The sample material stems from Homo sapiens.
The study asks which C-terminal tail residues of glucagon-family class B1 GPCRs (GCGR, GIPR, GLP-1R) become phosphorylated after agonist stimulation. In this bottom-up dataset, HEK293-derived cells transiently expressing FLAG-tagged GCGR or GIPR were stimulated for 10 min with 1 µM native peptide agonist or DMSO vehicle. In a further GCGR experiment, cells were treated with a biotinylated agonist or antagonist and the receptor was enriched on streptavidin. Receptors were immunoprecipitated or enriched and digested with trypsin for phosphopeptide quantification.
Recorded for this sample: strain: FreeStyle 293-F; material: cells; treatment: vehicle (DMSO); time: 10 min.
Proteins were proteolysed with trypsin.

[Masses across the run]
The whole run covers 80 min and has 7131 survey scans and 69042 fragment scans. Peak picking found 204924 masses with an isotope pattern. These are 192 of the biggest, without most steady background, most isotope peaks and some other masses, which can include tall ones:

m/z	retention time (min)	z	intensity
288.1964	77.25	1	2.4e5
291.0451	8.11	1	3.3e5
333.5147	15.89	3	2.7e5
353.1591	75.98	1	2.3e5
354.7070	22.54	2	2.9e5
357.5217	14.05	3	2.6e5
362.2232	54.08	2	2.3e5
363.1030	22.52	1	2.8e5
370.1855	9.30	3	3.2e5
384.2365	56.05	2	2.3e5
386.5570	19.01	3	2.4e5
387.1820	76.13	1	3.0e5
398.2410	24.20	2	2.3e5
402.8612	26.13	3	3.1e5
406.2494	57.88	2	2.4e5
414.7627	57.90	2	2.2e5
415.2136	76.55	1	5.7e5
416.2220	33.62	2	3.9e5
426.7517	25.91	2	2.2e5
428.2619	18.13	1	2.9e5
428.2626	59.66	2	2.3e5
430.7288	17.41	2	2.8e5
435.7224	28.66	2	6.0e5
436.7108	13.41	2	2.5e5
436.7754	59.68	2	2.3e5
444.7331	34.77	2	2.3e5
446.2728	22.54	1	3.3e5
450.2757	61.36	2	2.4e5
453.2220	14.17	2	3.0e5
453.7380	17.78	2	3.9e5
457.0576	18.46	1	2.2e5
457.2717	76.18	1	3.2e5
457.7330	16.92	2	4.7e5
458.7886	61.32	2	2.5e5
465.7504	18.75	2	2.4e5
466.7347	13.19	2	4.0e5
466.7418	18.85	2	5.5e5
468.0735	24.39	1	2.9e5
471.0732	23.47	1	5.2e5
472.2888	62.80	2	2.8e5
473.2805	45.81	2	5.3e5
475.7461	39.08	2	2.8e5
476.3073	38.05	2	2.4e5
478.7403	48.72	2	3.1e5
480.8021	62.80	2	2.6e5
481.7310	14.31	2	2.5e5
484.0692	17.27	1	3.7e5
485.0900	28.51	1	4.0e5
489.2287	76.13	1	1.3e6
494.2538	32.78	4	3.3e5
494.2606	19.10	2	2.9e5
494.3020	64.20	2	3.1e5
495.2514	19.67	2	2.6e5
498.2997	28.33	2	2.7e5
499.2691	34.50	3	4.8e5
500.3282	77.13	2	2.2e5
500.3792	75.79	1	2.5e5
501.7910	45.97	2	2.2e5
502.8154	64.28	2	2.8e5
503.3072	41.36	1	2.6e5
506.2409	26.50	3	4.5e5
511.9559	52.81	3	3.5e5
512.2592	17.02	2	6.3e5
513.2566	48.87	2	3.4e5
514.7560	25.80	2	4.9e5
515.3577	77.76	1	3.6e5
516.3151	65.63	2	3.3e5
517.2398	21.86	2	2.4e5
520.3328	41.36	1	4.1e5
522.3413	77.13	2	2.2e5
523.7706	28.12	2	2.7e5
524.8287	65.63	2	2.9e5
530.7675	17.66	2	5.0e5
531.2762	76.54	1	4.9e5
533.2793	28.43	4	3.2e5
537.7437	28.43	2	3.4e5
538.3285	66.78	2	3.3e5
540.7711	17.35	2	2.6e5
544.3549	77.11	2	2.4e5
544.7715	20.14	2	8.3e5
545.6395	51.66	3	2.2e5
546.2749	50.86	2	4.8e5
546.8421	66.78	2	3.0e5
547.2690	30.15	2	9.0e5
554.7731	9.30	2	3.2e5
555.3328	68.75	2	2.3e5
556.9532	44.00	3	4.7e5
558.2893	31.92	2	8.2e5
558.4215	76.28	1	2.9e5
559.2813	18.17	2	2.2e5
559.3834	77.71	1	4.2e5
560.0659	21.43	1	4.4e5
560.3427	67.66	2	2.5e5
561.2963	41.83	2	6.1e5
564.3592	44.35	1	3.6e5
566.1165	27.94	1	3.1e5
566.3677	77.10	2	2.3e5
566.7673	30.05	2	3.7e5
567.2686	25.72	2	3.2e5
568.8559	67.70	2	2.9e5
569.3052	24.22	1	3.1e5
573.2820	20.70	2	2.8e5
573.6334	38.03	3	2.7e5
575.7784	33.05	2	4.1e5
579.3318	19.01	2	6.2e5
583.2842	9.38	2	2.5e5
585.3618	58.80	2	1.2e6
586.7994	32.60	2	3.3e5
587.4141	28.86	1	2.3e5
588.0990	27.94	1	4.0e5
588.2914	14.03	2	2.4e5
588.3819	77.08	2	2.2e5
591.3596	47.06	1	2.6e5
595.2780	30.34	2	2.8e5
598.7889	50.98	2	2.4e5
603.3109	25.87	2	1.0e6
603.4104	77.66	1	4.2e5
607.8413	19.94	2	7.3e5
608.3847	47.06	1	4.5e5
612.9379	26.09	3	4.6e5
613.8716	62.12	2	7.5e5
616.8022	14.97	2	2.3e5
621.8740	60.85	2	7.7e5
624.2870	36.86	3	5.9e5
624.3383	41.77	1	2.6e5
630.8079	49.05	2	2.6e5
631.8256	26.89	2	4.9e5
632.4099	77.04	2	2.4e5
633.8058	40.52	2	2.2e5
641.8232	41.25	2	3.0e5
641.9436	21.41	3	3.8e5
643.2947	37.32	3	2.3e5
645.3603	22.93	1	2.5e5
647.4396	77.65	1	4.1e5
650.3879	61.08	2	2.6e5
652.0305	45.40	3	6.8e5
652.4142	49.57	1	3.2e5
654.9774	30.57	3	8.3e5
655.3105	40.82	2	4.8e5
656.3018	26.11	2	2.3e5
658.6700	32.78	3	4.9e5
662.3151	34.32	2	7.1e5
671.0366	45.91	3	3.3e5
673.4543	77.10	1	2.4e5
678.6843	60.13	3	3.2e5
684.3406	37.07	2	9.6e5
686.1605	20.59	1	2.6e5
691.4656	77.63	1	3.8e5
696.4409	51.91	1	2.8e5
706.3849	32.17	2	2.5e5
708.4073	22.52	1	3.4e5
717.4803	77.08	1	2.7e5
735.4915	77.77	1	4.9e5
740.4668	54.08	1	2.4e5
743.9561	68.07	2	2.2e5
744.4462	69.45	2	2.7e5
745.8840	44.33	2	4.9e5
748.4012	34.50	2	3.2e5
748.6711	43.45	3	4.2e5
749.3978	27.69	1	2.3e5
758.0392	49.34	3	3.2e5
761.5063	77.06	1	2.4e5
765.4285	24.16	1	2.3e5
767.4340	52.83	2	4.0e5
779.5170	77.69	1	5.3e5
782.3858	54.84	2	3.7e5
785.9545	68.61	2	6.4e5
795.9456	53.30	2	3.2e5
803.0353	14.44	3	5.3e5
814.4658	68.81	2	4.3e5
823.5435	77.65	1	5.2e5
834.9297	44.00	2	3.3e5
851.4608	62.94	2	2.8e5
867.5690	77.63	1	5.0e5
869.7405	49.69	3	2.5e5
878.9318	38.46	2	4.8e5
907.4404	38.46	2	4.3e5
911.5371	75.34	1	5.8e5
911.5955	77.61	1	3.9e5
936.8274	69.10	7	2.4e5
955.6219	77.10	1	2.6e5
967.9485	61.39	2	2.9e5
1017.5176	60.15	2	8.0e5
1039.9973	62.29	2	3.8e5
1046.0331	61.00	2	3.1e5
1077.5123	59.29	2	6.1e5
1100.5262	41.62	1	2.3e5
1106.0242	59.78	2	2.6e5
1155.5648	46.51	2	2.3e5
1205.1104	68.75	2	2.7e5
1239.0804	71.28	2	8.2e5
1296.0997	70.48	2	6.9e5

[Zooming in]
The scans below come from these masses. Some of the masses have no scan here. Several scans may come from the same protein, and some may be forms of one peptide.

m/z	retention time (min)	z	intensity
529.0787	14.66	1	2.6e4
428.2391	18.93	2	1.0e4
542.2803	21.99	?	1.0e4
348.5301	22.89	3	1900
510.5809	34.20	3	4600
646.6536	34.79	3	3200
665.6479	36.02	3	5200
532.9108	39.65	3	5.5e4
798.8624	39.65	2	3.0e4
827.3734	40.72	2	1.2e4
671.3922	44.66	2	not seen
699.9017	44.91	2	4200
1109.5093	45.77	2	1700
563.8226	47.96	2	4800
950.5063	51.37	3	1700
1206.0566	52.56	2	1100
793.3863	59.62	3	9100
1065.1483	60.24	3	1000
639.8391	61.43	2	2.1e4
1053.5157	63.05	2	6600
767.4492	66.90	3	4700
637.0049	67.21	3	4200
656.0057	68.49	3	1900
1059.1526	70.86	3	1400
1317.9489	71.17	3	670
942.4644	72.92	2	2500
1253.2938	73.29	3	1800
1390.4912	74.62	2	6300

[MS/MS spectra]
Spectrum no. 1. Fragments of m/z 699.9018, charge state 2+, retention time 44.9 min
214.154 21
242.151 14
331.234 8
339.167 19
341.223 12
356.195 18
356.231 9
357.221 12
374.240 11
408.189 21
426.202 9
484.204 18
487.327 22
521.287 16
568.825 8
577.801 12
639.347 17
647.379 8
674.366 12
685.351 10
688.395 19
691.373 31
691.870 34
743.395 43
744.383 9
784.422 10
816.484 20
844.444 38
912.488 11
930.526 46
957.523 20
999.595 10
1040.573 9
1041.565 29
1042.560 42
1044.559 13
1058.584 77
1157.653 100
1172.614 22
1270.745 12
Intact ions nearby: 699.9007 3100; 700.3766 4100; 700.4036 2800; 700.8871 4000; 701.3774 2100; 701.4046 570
Fragment assignments:
| m/z | ion |
|---|---|
| 374.24 | y3 |
| 487.33 | y4 |
| 816.48 | y7 |
| 930.53 | y8 |
| 1058.58 | y9 |
| 1157.65 | y10 |
| 1270.75 | y11 |
| 242.15 | b2 |
| 341.22 | b3 |
| 912.49 | b8 |
| 356.23 | y3-H2O |
| 1040.57 | y9-H2O |
| 1041.57 | y9-NH3 |
| 521.29 | y9-NH3++ |
| 214.15 | a2 |
Top candidate: [+57.0215]-ALVQNDTLLQVK 0.80
Protein: Histone H1.10 (H1-10, Q92522), if the peptide is right

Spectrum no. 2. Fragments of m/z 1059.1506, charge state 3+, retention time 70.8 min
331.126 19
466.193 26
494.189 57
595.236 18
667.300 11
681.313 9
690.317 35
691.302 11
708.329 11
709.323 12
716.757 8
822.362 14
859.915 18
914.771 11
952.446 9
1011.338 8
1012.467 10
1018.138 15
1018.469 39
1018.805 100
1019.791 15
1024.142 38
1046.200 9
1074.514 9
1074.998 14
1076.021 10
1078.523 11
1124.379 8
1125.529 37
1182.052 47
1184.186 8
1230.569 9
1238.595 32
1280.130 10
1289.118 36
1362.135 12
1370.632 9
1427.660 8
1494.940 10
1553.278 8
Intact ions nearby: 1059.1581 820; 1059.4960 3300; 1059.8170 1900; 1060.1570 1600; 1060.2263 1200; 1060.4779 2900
Fragment assignments:
| m/z | ion |
|---|---|
| 331.13 | b3 |
| 494.19 | b4 |
| 595.24 | b5 |
| 708.33 | b6 |
| 822.36 | b7 |
| 690.32 | b6-H2O |
| 691.30 | b6-NH3 |
| 466.19 | a4 |
Top candidate: DTNYTLNTDSLDWALYDHLM[+57.0215]DFLADR 0.15 / DTNYTLNTDSLDWALYDH[+57.0215]LMDFLADR 0.10
Protein: Complement component 1 Q subcomponent-binding protein, mitochondrial (C1QBP, Q07021), if the peptide is right

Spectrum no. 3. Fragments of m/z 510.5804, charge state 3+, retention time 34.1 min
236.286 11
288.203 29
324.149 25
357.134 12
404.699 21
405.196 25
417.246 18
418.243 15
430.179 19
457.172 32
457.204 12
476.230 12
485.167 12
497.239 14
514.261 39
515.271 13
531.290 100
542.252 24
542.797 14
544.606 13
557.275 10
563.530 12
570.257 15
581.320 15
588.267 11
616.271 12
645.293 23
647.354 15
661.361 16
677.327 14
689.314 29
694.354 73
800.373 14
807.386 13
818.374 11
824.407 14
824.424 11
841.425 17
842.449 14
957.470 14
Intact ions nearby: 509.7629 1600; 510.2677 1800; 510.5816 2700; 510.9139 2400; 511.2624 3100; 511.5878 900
Fragment assignments: nothing assigned
Top candidate: unknown

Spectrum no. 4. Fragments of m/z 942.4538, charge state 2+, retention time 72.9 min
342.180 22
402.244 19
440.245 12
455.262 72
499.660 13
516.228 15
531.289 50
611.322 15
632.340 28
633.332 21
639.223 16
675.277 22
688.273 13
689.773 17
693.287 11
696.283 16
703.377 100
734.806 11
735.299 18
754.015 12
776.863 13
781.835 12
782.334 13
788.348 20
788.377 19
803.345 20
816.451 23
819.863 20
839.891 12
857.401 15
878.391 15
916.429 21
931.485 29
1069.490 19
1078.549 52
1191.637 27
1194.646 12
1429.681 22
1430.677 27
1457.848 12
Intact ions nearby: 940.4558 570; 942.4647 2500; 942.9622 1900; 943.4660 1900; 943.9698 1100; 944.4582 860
Fragment assignments:
| m/z | ion |
|---|---|
| 402.24 | y3 |
| 531.29 | y4 |
| 632.34 | y5 |
| 703.38 | y6 |
| 816.45 | y7 |
| 931.49 | y8 |
| 1078.55 | y9 |
| 1191.64 | y10 |
| 1429.68 | y12 |
| 342.18 | b3 |
| 455.26 | b4 |
| 693.29 | b6 |
| 675.28 | b6-H2O |
| 788.35 | b7-H2O |
| 1430.68 | y12 13C |
Top candidate: NVQIC[+47.9847]SIFDIATELNR 0.90
Protein: Lipoamide acyltransferase component of branched-chain alpha-keto acid dehydrogenase complex, mitochondrial (DBT, P11182)

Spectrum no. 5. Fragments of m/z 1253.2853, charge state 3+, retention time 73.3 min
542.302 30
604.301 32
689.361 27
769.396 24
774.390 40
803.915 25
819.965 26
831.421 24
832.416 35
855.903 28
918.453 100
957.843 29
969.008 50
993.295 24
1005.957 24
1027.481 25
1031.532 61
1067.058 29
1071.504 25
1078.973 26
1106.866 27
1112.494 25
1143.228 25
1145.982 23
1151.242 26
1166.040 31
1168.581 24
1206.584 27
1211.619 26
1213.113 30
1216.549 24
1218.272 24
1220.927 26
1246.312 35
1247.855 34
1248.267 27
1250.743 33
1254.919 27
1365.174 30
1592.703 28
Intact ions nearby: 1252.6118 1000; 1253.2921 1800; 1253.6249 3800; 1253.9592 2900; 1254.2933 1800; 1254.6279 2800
Fragment assignments:
| m/z | ion |
|---|---|
| 604.30 | y5 |
| 774.39 | y7 |
| 831.42 | y8 |
| 918.45 | y9 |
| 1031.53 | y10 |
| 1168.58 | y22++ |
| 542.30 | b5 |
| 689.36 | b6 |
Top candidate: [+57.0215]-AAIQTFQNTYQVLAVTFNDTSDQIISGGIDNDIK 0.35
Protein: U5 small nuclear ribonucleoprotein 40 kDa protein (SNRNP40, Q96DI7), if the peptide is right

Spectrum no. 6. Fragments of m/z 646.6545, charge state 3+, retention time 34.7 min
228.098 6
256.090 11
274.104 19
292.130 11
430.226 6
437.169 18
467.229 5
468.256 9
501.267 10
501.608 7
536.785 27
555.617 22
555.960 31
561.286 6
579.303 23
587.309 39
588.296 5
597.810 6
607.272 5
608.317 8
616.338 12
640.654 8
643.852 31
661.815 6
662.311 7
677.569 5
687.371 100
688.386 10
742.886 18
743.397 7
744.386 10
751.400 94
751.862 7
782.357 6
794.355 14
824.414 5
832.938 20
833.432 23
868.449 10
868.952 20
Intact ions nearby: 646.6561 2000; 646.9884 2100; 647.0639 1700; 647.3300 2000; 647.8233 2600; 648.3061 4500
Fragment assignments:
| m/z | ion |
|---|---|
| 616.34 | y6 |
| 468.26 | y8++ |
| 536.79 | y9++ |
| 587.31 | y10++ |
| 643.85 | y11++ |
| 687.37 | y12++ |
| 751.40 | y13++ |
| 832.94 | y14++ |
| 868.45 | y15++ |
| 579.30 | y15+++ |
| 608.32 | y16+++ |
| 274.10 | b3 |
| 437.17 | b4 |
| 661.82 | b11++ |
| 742.89 | y13-NH3++ |
| 824.41 | y14-NH3++ |
| 256.09 | b3-H2O |
| 640.65 | p-H2O+++ |
| 292.13 | YQ internal |
| 662.31 | b11++ 13C |
| 833.43 | y14++ 13C |
| 868.95 | y15++ 13C |
Top candidate: DSAYQSITHYRPVSASR 0.99
Protein: Emerin (EMD, P50402)

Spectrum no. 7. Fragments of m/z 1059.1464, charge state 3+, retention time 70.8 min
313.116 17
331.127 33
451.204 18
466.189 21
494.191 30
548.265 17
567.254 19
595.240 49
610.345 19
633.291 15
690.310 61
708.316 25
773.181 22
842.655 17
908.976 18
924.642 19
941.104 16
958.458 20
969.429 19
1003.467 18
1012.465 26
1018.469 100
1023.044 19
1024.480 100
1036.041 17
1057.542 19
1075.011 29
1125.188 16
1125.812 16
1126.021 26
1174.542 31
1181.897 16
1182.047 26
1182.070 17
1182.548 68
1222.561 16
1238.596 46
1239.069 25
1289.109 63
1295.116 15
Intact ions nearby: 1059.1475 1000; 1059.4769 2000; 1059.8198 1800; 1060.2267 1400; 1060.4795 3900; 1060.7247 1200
Fragment assignments:
| m/z | ion |
|---|---|
| 331.13 | b3 |
| 494.19 | b4 |
| 595.24 | b5 |
| 313.12 | b3-H2O |
| 690.31 | b6-H2O |
Top candidate: DTNYTLNTDSLDWALYDHLM[+57.0215]DFLADR 0.15 / DTNYTLNTDSLDWALYDH[+57.0215]LMDFLADR 0.10
Protein: Complement component 1 Q subcomponent-binding protein, mitochondrial (C1QBP, Q07021), if the peptide is right

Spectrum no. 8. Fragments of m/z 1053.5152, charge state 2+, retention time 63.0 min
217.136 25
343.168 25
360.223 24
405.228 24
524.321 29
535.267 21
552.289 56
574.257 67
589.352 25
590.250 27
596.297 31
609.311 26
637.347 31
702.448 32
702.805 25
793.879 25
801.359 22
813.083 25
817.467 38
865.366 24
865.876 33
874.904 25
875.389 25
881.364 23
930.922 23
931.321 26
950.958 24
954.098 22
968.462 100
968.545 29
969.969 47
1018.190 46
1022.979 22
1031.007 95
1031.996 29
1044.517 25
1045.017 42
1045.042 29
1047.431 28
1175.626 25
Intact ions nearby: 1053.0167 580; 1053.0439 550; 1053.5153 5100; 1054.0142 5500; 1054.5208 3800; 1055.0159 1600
Fragment assignments:
| m/z | ion |
|---|---|
| 589.35 | y5 |
| 702.45 | y6 |
| 817.47 | y7 |
| 968.46 | y16++ |
| 405.23 | b3 |
| 552.29 | b4 |
| 609.31 | b5 |
| 1047.43 | b8 |
| 702.81 | b11++ |
| 930.92 | b15++ |
| 865.37 | b14-H2O++ |
| 1044.52 | p-H2O++ |
| 1045.02 | p-NH3++ |
Top candidate: [+57.0215]-IPHFGYC[+57.0215]DEIDLTELVK 0.80
Protein: Lipoamide acyltransferase component of branched-chain alpha-keto acid dehydrogenase complex, mitochondrial (DBT, P11182), if the peptide is right

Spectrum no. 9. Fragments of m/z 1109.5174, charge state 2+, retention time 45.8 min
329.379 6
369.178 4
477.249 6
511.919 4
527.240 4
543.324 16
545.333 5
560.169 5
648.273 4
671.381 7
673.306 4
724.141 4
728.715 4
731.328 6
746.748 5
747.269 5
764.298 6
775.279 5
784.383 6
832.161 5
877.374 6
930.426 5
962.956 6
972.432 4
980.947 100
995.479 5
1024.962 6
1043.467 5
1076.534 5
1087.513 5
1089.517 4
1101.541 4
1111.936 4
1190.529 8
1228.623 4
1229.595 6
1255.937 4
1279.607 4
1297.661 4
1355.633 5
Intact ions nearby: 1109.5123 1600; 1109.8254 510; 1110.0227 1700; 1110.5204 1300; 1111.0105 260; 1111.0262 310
Fragment assignments:
| m/z | ion |
|---|---|
| 477.25 | y4 |
| 980.95 | y19++ |
| 784.38 | b8 |
| 673.31 | y12-H2O++ |
| 972.43 | y19-NH3++ |
| 369.18 | SPPS internal |
Top candidate: [+57.0215]-LSPPSSSAASSYSFSDLNSTR 0.40
Protein: Emerin (EMD, P50402), if the peptide is right

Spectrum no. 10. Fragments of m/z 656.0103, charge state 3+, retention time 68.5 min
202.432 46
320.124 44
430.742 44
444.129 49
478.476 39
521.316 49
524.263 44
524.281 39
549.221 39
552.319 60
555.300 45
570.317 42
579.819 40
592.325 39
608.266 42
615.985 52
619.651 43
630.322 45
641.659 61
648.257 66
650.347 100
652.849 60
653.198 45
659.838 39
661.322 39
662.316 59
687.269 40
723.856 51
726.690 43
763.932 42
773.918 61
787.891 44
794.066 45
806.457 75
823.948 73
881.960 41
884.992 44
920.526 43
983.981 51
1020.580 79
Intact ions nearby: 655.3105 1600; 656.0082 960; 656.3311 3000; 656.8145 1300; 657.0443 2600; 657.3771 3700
Fragment assignments:
| m/z | ion |
|---|---|
| 521.32 | y4 |
| 650.35 | y5 |
| 1020.58 | y9 |
| 652.85 | y11++ |
| 823.95 | y14++ |
| 320.12 | b2 |
| 549.22 | b4 |
| 662.32 | b5 |
| 570.32 | y10-H2O++ |
| 787.89 | b13-H2O++ |
Top candidate: [+57.0215]-FDTQLFHTIGVEFLNK 0.40
Protein: Ras-related protein Rab-9A (RAB9A, P51151), if the peptide is right

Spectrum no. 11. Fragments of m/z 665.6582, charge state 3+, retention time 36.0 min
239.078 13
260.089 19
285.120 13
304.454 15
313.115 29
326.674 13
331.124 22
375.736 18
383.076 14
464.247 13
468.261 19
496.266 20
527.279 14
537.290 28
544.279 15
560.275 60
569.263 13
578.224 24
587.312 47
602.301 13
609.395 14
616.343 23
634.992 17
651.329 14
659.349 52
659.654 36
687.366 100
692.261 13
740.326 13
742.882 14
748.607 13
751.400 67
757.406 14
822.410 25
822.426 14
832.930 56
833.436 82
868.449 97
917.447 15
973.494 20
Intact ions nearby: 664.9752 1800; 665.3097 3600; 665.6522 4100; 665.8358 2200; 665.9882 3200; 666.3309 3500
Fragment assignments:
| m/z | ion |
|---|---|
| 616.34 | y6 |
| 468.26 | y8++ |
| 587.31 | y10++ |
| 687.37 | y12++ |
| 751.40 | y13++ |
| 832.93 | y14++ |
| 868.45 | y15++ |
| 260.09 | b2 |
| 331.12 | b3 |
| 742.88 | y13-NH3++ |
| 313.12 | b3-H2O |
| 692.26 | b6-NH3 |
| 659.65 | p-H2O+++ |
| 833.44 | y14++ 13C |
Top candidate: [+57.0215]-DSAYQSITHYRPVSASR 0.30 / D[+57.0215]SAYQSITHYRPVSASR 0.05
Protein: Emerin (EMD, P50402), if the peptide is right

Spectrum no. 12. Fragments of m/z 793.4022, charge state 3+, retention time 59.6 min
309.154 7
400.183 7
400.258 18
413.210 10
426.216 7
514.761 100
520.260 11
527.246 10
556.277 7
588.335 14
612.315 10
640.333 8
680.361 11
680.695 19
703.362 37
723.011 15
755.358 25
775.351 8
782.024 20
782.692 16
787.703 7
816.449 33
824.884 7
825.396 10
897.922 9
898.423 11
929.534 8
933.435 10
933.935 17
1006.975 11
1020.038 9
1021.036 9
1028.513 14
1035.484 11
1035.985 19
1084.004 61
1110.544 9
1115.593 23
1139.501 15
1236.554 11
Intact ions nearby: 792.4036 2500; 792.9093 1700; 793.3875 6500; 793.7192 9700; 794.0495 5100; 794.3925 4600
Fragment assignments: nothing assigned
Top candidate: no peptide assigned

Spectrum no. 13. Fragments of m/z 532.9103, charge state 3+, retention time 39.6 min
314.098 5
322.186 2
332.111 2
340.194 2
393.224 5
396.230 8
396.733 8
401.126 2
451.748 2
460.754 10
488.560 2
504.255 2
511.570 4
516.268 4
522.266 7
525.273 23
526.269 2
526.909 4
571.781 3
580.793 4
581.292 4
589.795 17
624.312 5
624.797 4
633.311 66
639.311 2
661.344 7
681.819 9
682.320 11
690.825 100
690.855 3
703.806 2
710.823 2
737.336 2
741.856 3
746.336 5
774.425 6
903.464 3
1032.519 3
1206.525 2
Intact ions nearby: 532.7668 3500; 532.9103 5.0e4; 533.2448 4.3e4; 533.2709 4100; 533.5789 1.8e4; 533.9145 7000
Fragment assignments:
| m/z | ion |
|---|---|
| 322.19 | y2 |
| 393.22 | y3 |
| 522.27 | y4 |
| 396.23 | y6++ |
| 460.75 | y7++ |
| 525.27 | y8++ |
| 589.80 | y9++ |
| 633.31 | y10++ |
| 690.83 | y11++ |
| 332.11 | b3 |
| 504.26 | y4-H2O |
| 661.34 | y5-NH3 |
| 774.43 | y6-NH3 |
| 903.46 | y7-NH3 |
| 451.75 | y7-H2O++ |
| 1032.52 | y8-NH3 |
| 516.27 | y8-H2O++ |
| 580.79 | y9-H2O++ |
| 624.31 | y10-H2O++ |
| 624.80 | y10-NH3++ |
| 681.82 | y11-H2O++ |
| 682.32 | y11-NH3++ |
| 314.10 | b3-H2O |
| 401.13 | b4-H2O |
| 526.91 | p-H2O+++ |
| 396.73 | y6++ 13C |
| 581.29 | y9-H2O++ 13C |
Top candidate: DTDSEEEIREAFR 0.99
Protein: Calmodulin-1 (CALM1, P0DP23)

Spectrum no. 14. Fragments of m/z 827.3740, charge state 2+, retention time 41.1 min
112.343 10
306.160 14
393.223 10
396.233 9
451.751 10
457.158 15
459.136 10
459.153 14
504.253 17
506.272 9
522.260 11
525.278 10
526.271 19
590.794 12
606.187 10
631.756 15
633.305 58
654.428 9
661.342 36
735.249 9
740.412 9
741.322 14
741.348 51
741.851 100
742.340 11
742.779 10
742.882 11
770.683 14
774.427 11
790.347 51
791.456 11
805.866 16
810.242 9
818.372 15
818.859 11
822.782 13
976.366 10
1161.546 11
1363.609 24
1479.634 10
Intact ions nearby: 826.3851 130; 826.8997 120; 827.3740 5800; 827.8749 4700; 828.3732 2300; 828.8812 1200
Compared with scan 13, this peptide measures about 57.02 Da heavier. The peaks in common include that scan's y3, y4, y6++, y8++ and y10++.
Fragment assignments:
| m/z | ion |
|---|---|
| 393.22 | y3 |
| 522.26 | y4 |
| 791.46 | y6 |
| 396.23 | y6++ |
| 525.28 | y8++ |
| 633.31 | y10++ |
| 741.35 | y12++ |
| 976.37 | b8 |
| 1479.63 | b12 |
| 504.25 | y4-H2O |
| 661.34 | y5-NH3 |
| 774.43 | y6-NH3 |
| 451.75 | y7-H2O++ |
| 1161.55 | y9-NH3 |
| 1363.61 | y11-NH3 |
| 818.37 | p-H2O++ |
| 818.86 | p-NH3++ |
Top candidate: [+57.0215]-DTDSEEEIREAFR 0.65 / D[+57.0215]TDSEEEIREAFR 0.20
Protein: Calmodulin-1 (CALM1, P0DP23)

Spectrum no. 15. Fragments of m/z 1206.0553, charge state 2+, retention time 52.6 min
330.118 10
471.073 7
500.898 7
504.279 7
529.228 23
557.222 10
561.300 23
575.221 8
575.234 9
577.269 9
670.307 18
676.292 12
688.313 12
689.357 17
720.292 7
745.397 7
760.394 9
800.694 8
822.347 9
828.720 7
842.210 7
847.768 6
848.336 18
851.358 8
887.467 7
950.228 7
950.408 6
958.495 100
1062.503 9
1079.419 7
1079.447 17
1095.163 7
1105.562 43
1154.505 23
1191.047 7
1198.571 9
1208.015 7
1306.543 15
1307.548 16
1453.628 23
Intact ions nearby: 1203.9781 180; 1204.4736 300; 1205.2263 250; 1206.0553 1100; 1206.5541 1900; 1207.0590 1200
Fragment assignments:
| m/z | ion |
|---|---|
| 504.28 | y4 |
| 561.30 | y5 |
| 689.36 | y7 |
| 760.39 | y8 |
| 958.50 | y10 |
| 1105.56 | y11 |
| 575.23 | b5 |
| 688.31 | b6 |
| 848.34 | b7 |
| 1306.54 | b11 |
| 1453.63 | b12 |
| 557.22 | b5-H2O |
| 670.31 | b6-H2O |
| 1307.55 | b11 13C |
Top candidate: [+57.0215]-VDSDTLC[+57.0215]TEEVFPTAGAGTDLR 0.35
Protein: NADH-ubiquinone oxidoreductase 75 kDa subunit, mitochondrial (NDUFS1, P28331), if the peptide is right

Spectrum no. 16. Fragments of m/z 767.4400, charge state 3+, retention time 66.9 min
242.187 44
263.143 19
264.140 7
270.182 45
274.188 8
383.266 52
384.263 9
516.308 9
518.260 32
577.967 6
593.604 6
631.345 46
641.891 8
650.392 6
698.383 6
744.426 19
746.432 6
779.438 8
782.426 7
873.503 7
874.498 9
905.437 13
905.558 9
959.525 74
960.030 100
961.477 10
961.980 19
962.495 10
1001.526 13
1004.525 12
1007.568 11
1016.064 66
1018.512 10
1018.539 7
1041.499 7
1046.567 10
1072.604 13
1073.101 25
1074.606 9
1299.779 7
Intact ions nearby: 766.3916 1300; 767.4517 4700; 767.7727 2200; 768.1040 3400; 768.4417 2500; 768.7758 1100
Fragment assignments:
| m/z | ion |
|---|---|
| 274.19 | y2 |
| 518.26 | y4 |
| 631.35 | y5 |
| 744.43 | y6 |
| 1001.53 | y8 |
| 698.38 | y12++ |
| 782.43 | y14++ |
| 959.53 | y17++ |
| 1016.06 | y18++ |
| 1072.60 | y19++ |
| 270.18 | b2 |
| 383.27 | b3 |
| 905.56 | b8 |
| 1299.78 | b12 |
| 650.39 | b12++ |
| 242.19 | a2 |
| 960.03 | y17++ 13C |
| 1073.10 | y19++ 13C |
Top candidate: [+57.0215]-VLLPTRPAPPTVEQILEDVR 0.85
Protein: UPF0449 protein C19orf25 (C19orf25, Q9UFG5)

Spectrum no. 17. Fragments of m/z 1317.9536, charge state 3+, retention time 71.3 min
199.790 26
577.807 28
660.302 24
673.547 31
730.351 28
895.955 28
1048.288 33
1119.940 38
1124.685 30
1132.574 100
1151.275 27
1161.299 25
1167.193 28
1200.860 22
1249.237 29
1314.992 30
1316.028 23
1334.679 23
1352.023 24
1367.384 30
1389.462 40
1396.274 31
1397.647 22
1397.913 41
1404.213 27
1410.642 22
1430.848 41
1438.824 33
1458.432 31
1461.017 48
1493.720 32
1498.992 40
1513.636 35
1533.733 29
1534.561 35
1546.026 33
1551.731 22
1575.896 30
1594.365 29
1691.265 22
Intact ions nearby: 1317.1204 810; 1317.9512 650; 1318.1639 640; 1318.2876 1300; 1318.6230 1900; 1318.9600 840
Fragment assignments: nothing assigned
Top candidate: unidentified

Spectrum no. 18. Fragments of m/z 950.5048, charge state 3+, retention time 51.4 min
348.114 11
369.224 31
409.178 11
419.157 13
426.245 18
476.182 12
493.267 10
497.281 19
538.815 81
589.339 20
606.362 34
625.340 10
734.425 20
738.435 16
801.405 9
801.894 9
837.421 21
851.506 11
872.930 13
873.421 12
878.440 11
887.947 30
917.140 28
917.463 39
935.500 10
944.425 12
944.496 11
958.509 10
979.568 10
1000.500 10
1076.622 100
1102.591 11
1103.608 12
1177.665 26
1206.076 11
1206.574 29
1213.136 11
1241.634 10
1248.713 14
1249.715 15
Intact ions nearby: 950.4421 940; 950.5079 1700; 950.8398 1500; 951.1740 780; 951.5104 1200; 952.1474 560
Fragment assignments:
| m/z | ion |
|---|---|
| 369.22 | y3 |
| 426.25 | y4 |
| 497.28 | y5 |
| 625.34 | y6 |
| 738.44 | y7 |
| 851.51 | y8 |
| 979.57 | y10 |
| 1076.62 | y11 |
| 538.82 | y11++ |
| 1177.67 | y12 |
| 589.34 | y12++ |
| 1248.71 | y13 |
| 606.36 | b5 |
| 734.43 | b7 |
| 935.50 | b10 |
| 801.41 | b17++ |
| 878.44 | b19-H2O++ |
| 944.50 | p-H2O+++ |
| 1249.72 | y13 13C |
Top candidate: HELLLGAGSGPGAGQQQATPGALLQAGPPR 0.90
Protein: U5 small nuclear ribonucleoprotein 40 kDa protein (SNRNP40, Q96DI7)

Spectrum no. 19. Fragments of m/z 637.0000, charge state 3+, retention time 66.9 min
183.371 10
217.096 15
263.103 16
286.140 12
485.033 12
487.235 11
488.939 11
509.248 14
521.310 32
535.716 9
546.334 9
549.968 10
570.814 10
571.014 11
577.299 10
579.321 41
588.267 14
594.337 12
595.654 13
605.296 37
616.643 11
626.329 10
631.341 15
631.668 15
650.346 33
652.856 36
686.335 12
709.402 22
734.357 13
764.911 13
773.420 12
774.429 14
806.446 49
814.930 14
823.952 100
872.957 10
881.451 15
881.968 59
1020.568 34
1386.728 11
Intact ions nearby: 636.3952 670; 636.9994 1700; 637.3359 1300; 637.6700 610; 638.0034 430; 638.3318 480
Fragment assignments:
| m/z | ion |
|---|---|
| 521.31 | y4 |
| 650.35 | y5 |
| 806.45 | y7 |
| 1020.57 | y9 |
| 579.32 | y10++ |
| 652.86 | y11++ |
| 709.40 | y12++ |
| 773.42 | y13++ |
| 823.95 | y14++ |
| 881.45 | y15++ |
| 263.10 | b2 |
| 605.30 | b5 |
| 570.81 | y10-NH3++ |
| 764.91 | y13-NH3++ |
| 814.93 | y14-H2O++ |
| 872.96 | y15-NH3++ |
| 588.27 | b5-NH3 |
| 734.36 | b6-H2O |
| 686.34 | b12-NH3++ |
| 577.30 | a5 |
| 286.14 | GVE internal |
Top candidate: FDTQLFHTIGVEFLNK 0.99
Protein: Ras-related protein Rab-9A (RAB9A, P51151)

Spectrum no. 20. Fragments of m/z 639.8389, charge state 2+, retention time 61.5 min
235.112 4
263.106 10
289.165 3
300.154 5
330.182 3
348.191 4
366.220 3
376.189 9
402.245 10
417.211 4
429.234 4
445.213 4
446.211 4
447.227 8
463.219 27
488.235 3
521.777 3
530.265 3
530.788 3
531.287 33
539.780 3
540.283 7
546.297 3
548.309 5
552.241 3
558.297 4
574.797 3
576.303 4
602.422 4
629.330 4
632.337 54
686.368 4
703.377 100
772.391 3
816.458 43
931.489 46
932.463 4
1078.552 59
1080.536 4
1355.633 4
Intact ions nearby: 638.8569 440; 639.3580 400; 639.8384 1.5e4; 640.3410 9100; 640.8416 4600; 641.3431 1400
Compared with scan 4, this peptide measures about 605.23 Da lighter. The peaks in common include scan 4's y3, y4, y5, y6, y7, y8 and y9.
Fragment assignments:
| m/z | ion |
|---|---|
| 289.17 | y2 |
| 402.25 | y3 |
| 531.29 | y4 |
| 632.34 | y5 |
| 703.38 | y6 |
| 816.46 | y7 |
| 931.49 | y8 |
| 1078.55 | y9 |
| 539.78 | y9++ |
| 348.19 | b3 |
| 463.22 | b4 |
| 576.30 | b5 |
| 330.18 | b3-H2O |
| 445.21 | b4-H2O |
| 558.30 | b5-H2O |
| 629.33 | b6-H2O |
| 548.31 | a5 |
| 300.15 | DIA internal |
| 376.19 | IFD internal |
| 447.23 | FDIA internal |
Top candidate: SIFDIATELNR 0.99
Protein: Lipoamide acyltransferase component of branched-chain alpha-keto acid dehydrogenase complex, mitochondrial (DBT, P11182)

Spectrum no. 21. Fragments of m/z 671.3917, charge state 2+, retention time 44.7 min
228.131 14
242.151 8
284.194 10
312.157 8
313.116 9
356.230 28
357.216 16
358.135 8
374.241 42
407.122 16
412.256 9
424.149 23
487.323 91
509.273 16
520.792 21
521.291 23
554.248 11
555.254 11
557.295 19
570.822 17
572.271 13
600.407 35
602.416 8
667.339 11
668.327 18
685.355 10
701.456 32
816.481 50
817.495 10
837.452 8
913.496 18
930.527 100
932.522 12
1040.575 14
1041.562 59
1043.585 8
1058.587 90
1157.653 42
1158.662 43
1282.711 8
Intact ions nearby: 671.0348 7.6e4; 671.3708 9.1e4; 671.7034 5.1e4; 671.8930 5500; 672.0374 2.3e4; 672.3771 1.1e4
Fragment assignments:
| m/z | ion |
|---|---|
| 374.24 | y3 |
| 487.32 | y4 |
| 600.41 | y5 |
| 701.46 | y6 |
| 816.48 | y7 |
| 930.53 | y8 |
| 1058.59 | y9 |
| 1157.65 | y10 |
| 284.19 | b3 |
| 412.26 | b4 |
| 356.23 | y3-H2O |
| 357.22 | y3-NH3 |
| 913.50 | y8-NH3 |
| 1040.58 | y9-H2O |
| 1041.56 | y9-NH3 |
| 520.79 | y9-H2O++ |
| 570.82 | y10-NH3++ |
| 509.27 | b5-NH3 |
| 837.45 | b8-H2O |
| 242.15 | LQ internal |
| 358.14 | QND internal |
| 521.29 | y9-H2O++ 13C |
| 1158.66 | y10 13C |
Top candidate: ALVQNDTLLQVK 0.99
Protein: Histone H1.10 (H1-10, Q92522)

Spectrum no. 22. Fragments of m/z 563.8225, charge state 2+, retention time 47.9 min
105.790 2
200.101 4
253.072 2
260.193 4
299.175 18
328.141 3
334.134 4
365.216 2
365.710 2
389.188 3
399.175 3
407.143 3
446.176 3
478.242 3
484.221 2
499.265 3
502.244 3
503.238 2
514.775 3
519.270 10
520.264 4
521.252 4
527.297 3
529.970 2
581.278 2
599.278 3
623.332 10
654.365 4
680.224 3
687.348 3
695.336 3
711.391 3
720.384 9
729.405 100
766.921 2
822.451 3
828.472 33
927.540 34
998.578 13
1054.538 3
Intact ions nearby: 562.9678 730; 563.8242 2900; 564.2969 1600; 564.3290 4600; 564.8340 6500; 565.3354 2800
Fragment assignments:
| m/z | ion |
|---|---|
| 519.27 | y4 |
| 729.41 | y6 |
| 828.47 | y7 |
| 927.54 | y8 |
| 998.58 | y9 |
| 200.10 | b2 |
| 299.18 | b3 |
| 502.24 | y4-NH3 |
| 711.39 | y6-H2O |
Top candidate: [+57.0215]-AAVVPLGTWR 0.90
Protein: 3-beta-hydroxysteroid-Delta(8),Delta(7)-isomerase (EBP, Q15125)

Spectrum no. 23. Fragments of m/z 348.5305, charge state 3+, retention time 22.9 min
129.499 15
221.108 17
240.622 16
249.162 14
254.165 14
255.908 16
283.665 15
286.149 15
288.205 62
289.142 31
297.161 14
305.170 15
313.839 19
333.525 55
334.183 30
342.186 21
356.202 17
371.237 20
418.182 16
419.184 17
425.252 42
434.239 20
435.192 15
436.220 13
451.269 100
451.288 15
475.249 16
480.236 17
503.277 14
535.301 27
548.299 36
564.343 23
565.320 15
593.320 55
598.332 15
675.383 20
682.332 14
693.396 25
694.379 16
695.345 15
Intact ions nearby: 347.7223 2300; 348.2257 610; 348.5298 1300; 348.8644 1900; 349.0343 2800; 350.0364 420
Fragment assignments:
| m/z | ion |
|---|---|
| 288.21 | y2 |
| 451.27 | y3 |
| 564.34 | y4 |
| 693.40 | y5 |
| 425.25 | y6++ |
| 480.24 | b3 |
| 240.62 | b3++ |
| 593.32 | b4 |
| 297.16 | b4++ |
| 434.24 | y3-NH3 |
| 675.38 | y5-H2O |
| 565.32 | a4 |
Top candidate: [+57.0215]-HRELYLR 0.85 / H[+57.0215]RELYLR 0.05
Protein: Very-long-chain (3R)-3-hydroxyacyl-CoA dehydratase 3 (HACD3, Q9P035)

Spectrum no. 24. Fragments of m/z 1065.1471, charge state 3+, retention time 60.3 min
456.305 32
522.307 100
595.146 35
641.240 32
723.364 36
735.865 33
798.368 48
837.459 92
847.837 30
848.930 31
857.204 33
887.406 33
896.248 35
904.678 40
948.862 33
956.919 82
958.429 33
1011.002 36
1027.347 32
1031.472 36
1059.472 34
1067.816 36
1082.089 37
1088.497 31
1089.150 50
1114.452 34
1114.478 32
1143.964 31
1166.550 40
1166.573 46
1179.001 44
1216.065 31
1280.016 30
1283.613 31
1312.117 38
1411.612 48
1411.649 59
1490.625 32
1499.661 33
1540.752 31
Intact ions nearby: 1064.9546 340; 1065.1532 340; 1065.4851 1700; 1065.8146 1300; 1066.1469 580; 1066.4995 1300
Fragment assignments: nothing assigned
Top candidate: no peptide assigned

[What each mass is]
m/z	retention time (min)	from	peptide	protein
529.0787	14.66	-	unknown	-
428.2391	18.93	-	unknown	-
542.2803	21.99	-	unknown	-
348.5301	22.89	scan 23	[+57.0215]-HRELYLR (site uncertain)	HACD3
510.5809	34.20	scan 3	unknown	-
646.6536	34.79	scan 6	DSAYQSITHYRPVSASR	EMD
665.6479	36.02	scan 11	[+57.0215]-DSAYQSITHYRPVSASR (only a guess)	EMD, if the peptide is right
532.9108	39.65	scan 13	DTDSEEEIREAFR	CALM1
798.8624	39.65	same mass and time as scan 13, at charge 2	DTDSEEEIREAFR	CALM1
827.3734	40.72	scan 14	[+57.0215]-DTDSEEEIREAFR (site uncertain)	CALM1
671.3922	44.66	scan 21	ALVQNDTLLQVK	H1-10
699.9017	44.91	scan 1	[+57.0215]-ALVQNDTLLQVK (uncertain)	H1-10, if the peptide is right
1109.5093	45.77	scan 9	[+57.0215]-LSPPSSSAASSYSFSDLNSTR (only a guess)	EMD, if the peptide is right
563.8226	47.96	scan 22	[+57.0215]-AAVVPLGTWR	EBP
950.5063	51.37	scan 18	HELLLGAGSGPGAGQQQATPGALLQAGPPR	SNRNP40
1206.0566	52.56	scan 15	[+57.0215]-VDSDTLC[+57.0215]TEEVFPTAGAGTDLR (only a guess)	NDUFS1, if the peptide is right
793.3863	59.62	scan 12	unknown	-
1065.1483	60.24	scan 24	unknown	-
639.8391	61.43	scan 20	SIFDIATELNR	DBT
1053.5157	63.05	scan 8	[+57.0215]-IPHFGYC[+57.0215]DEIDLTELVK (uncertain)	DBT, if the peptide is right
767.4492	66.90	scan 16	[+57.0215]-VLLPTRPAPPTVEQILEDVR	C19orf25
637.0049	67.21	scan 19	FDTQLFHTIGVEFLNK	RAB9A
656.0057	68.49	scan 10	[+57.0215]-FDTQLFHTIGVEFLNK (only a guess)	RAB9A, if the peptide is right
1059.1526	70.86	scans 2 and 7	DTNYTLNTDSLDWALYDHLM[+57.0215]DFLADR (only a guess)	C1QBP, if the peptide is right
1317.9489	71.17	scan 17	unknown	-
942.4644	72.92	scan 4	NVQIC[+47.9847]SIFDIATELNR	DBT
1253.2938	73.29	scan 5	[+57.0215]-AAIQTFQNTYQVLAVTFNDTSDQIISGGIDNDIK (only a guess)	SNRNP40, if the peptide is right
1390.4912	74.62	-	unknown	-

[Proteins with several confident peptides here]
- Scans 4 and 20: 2 peptides of Lipoamide acyltransferase component of branched-chain alpha-keto acid dehydrogenase complex, mitochondrial (DBT, P11182). These scans cover residues 361-376 of its 482 residues. Scan 8 may belong here too.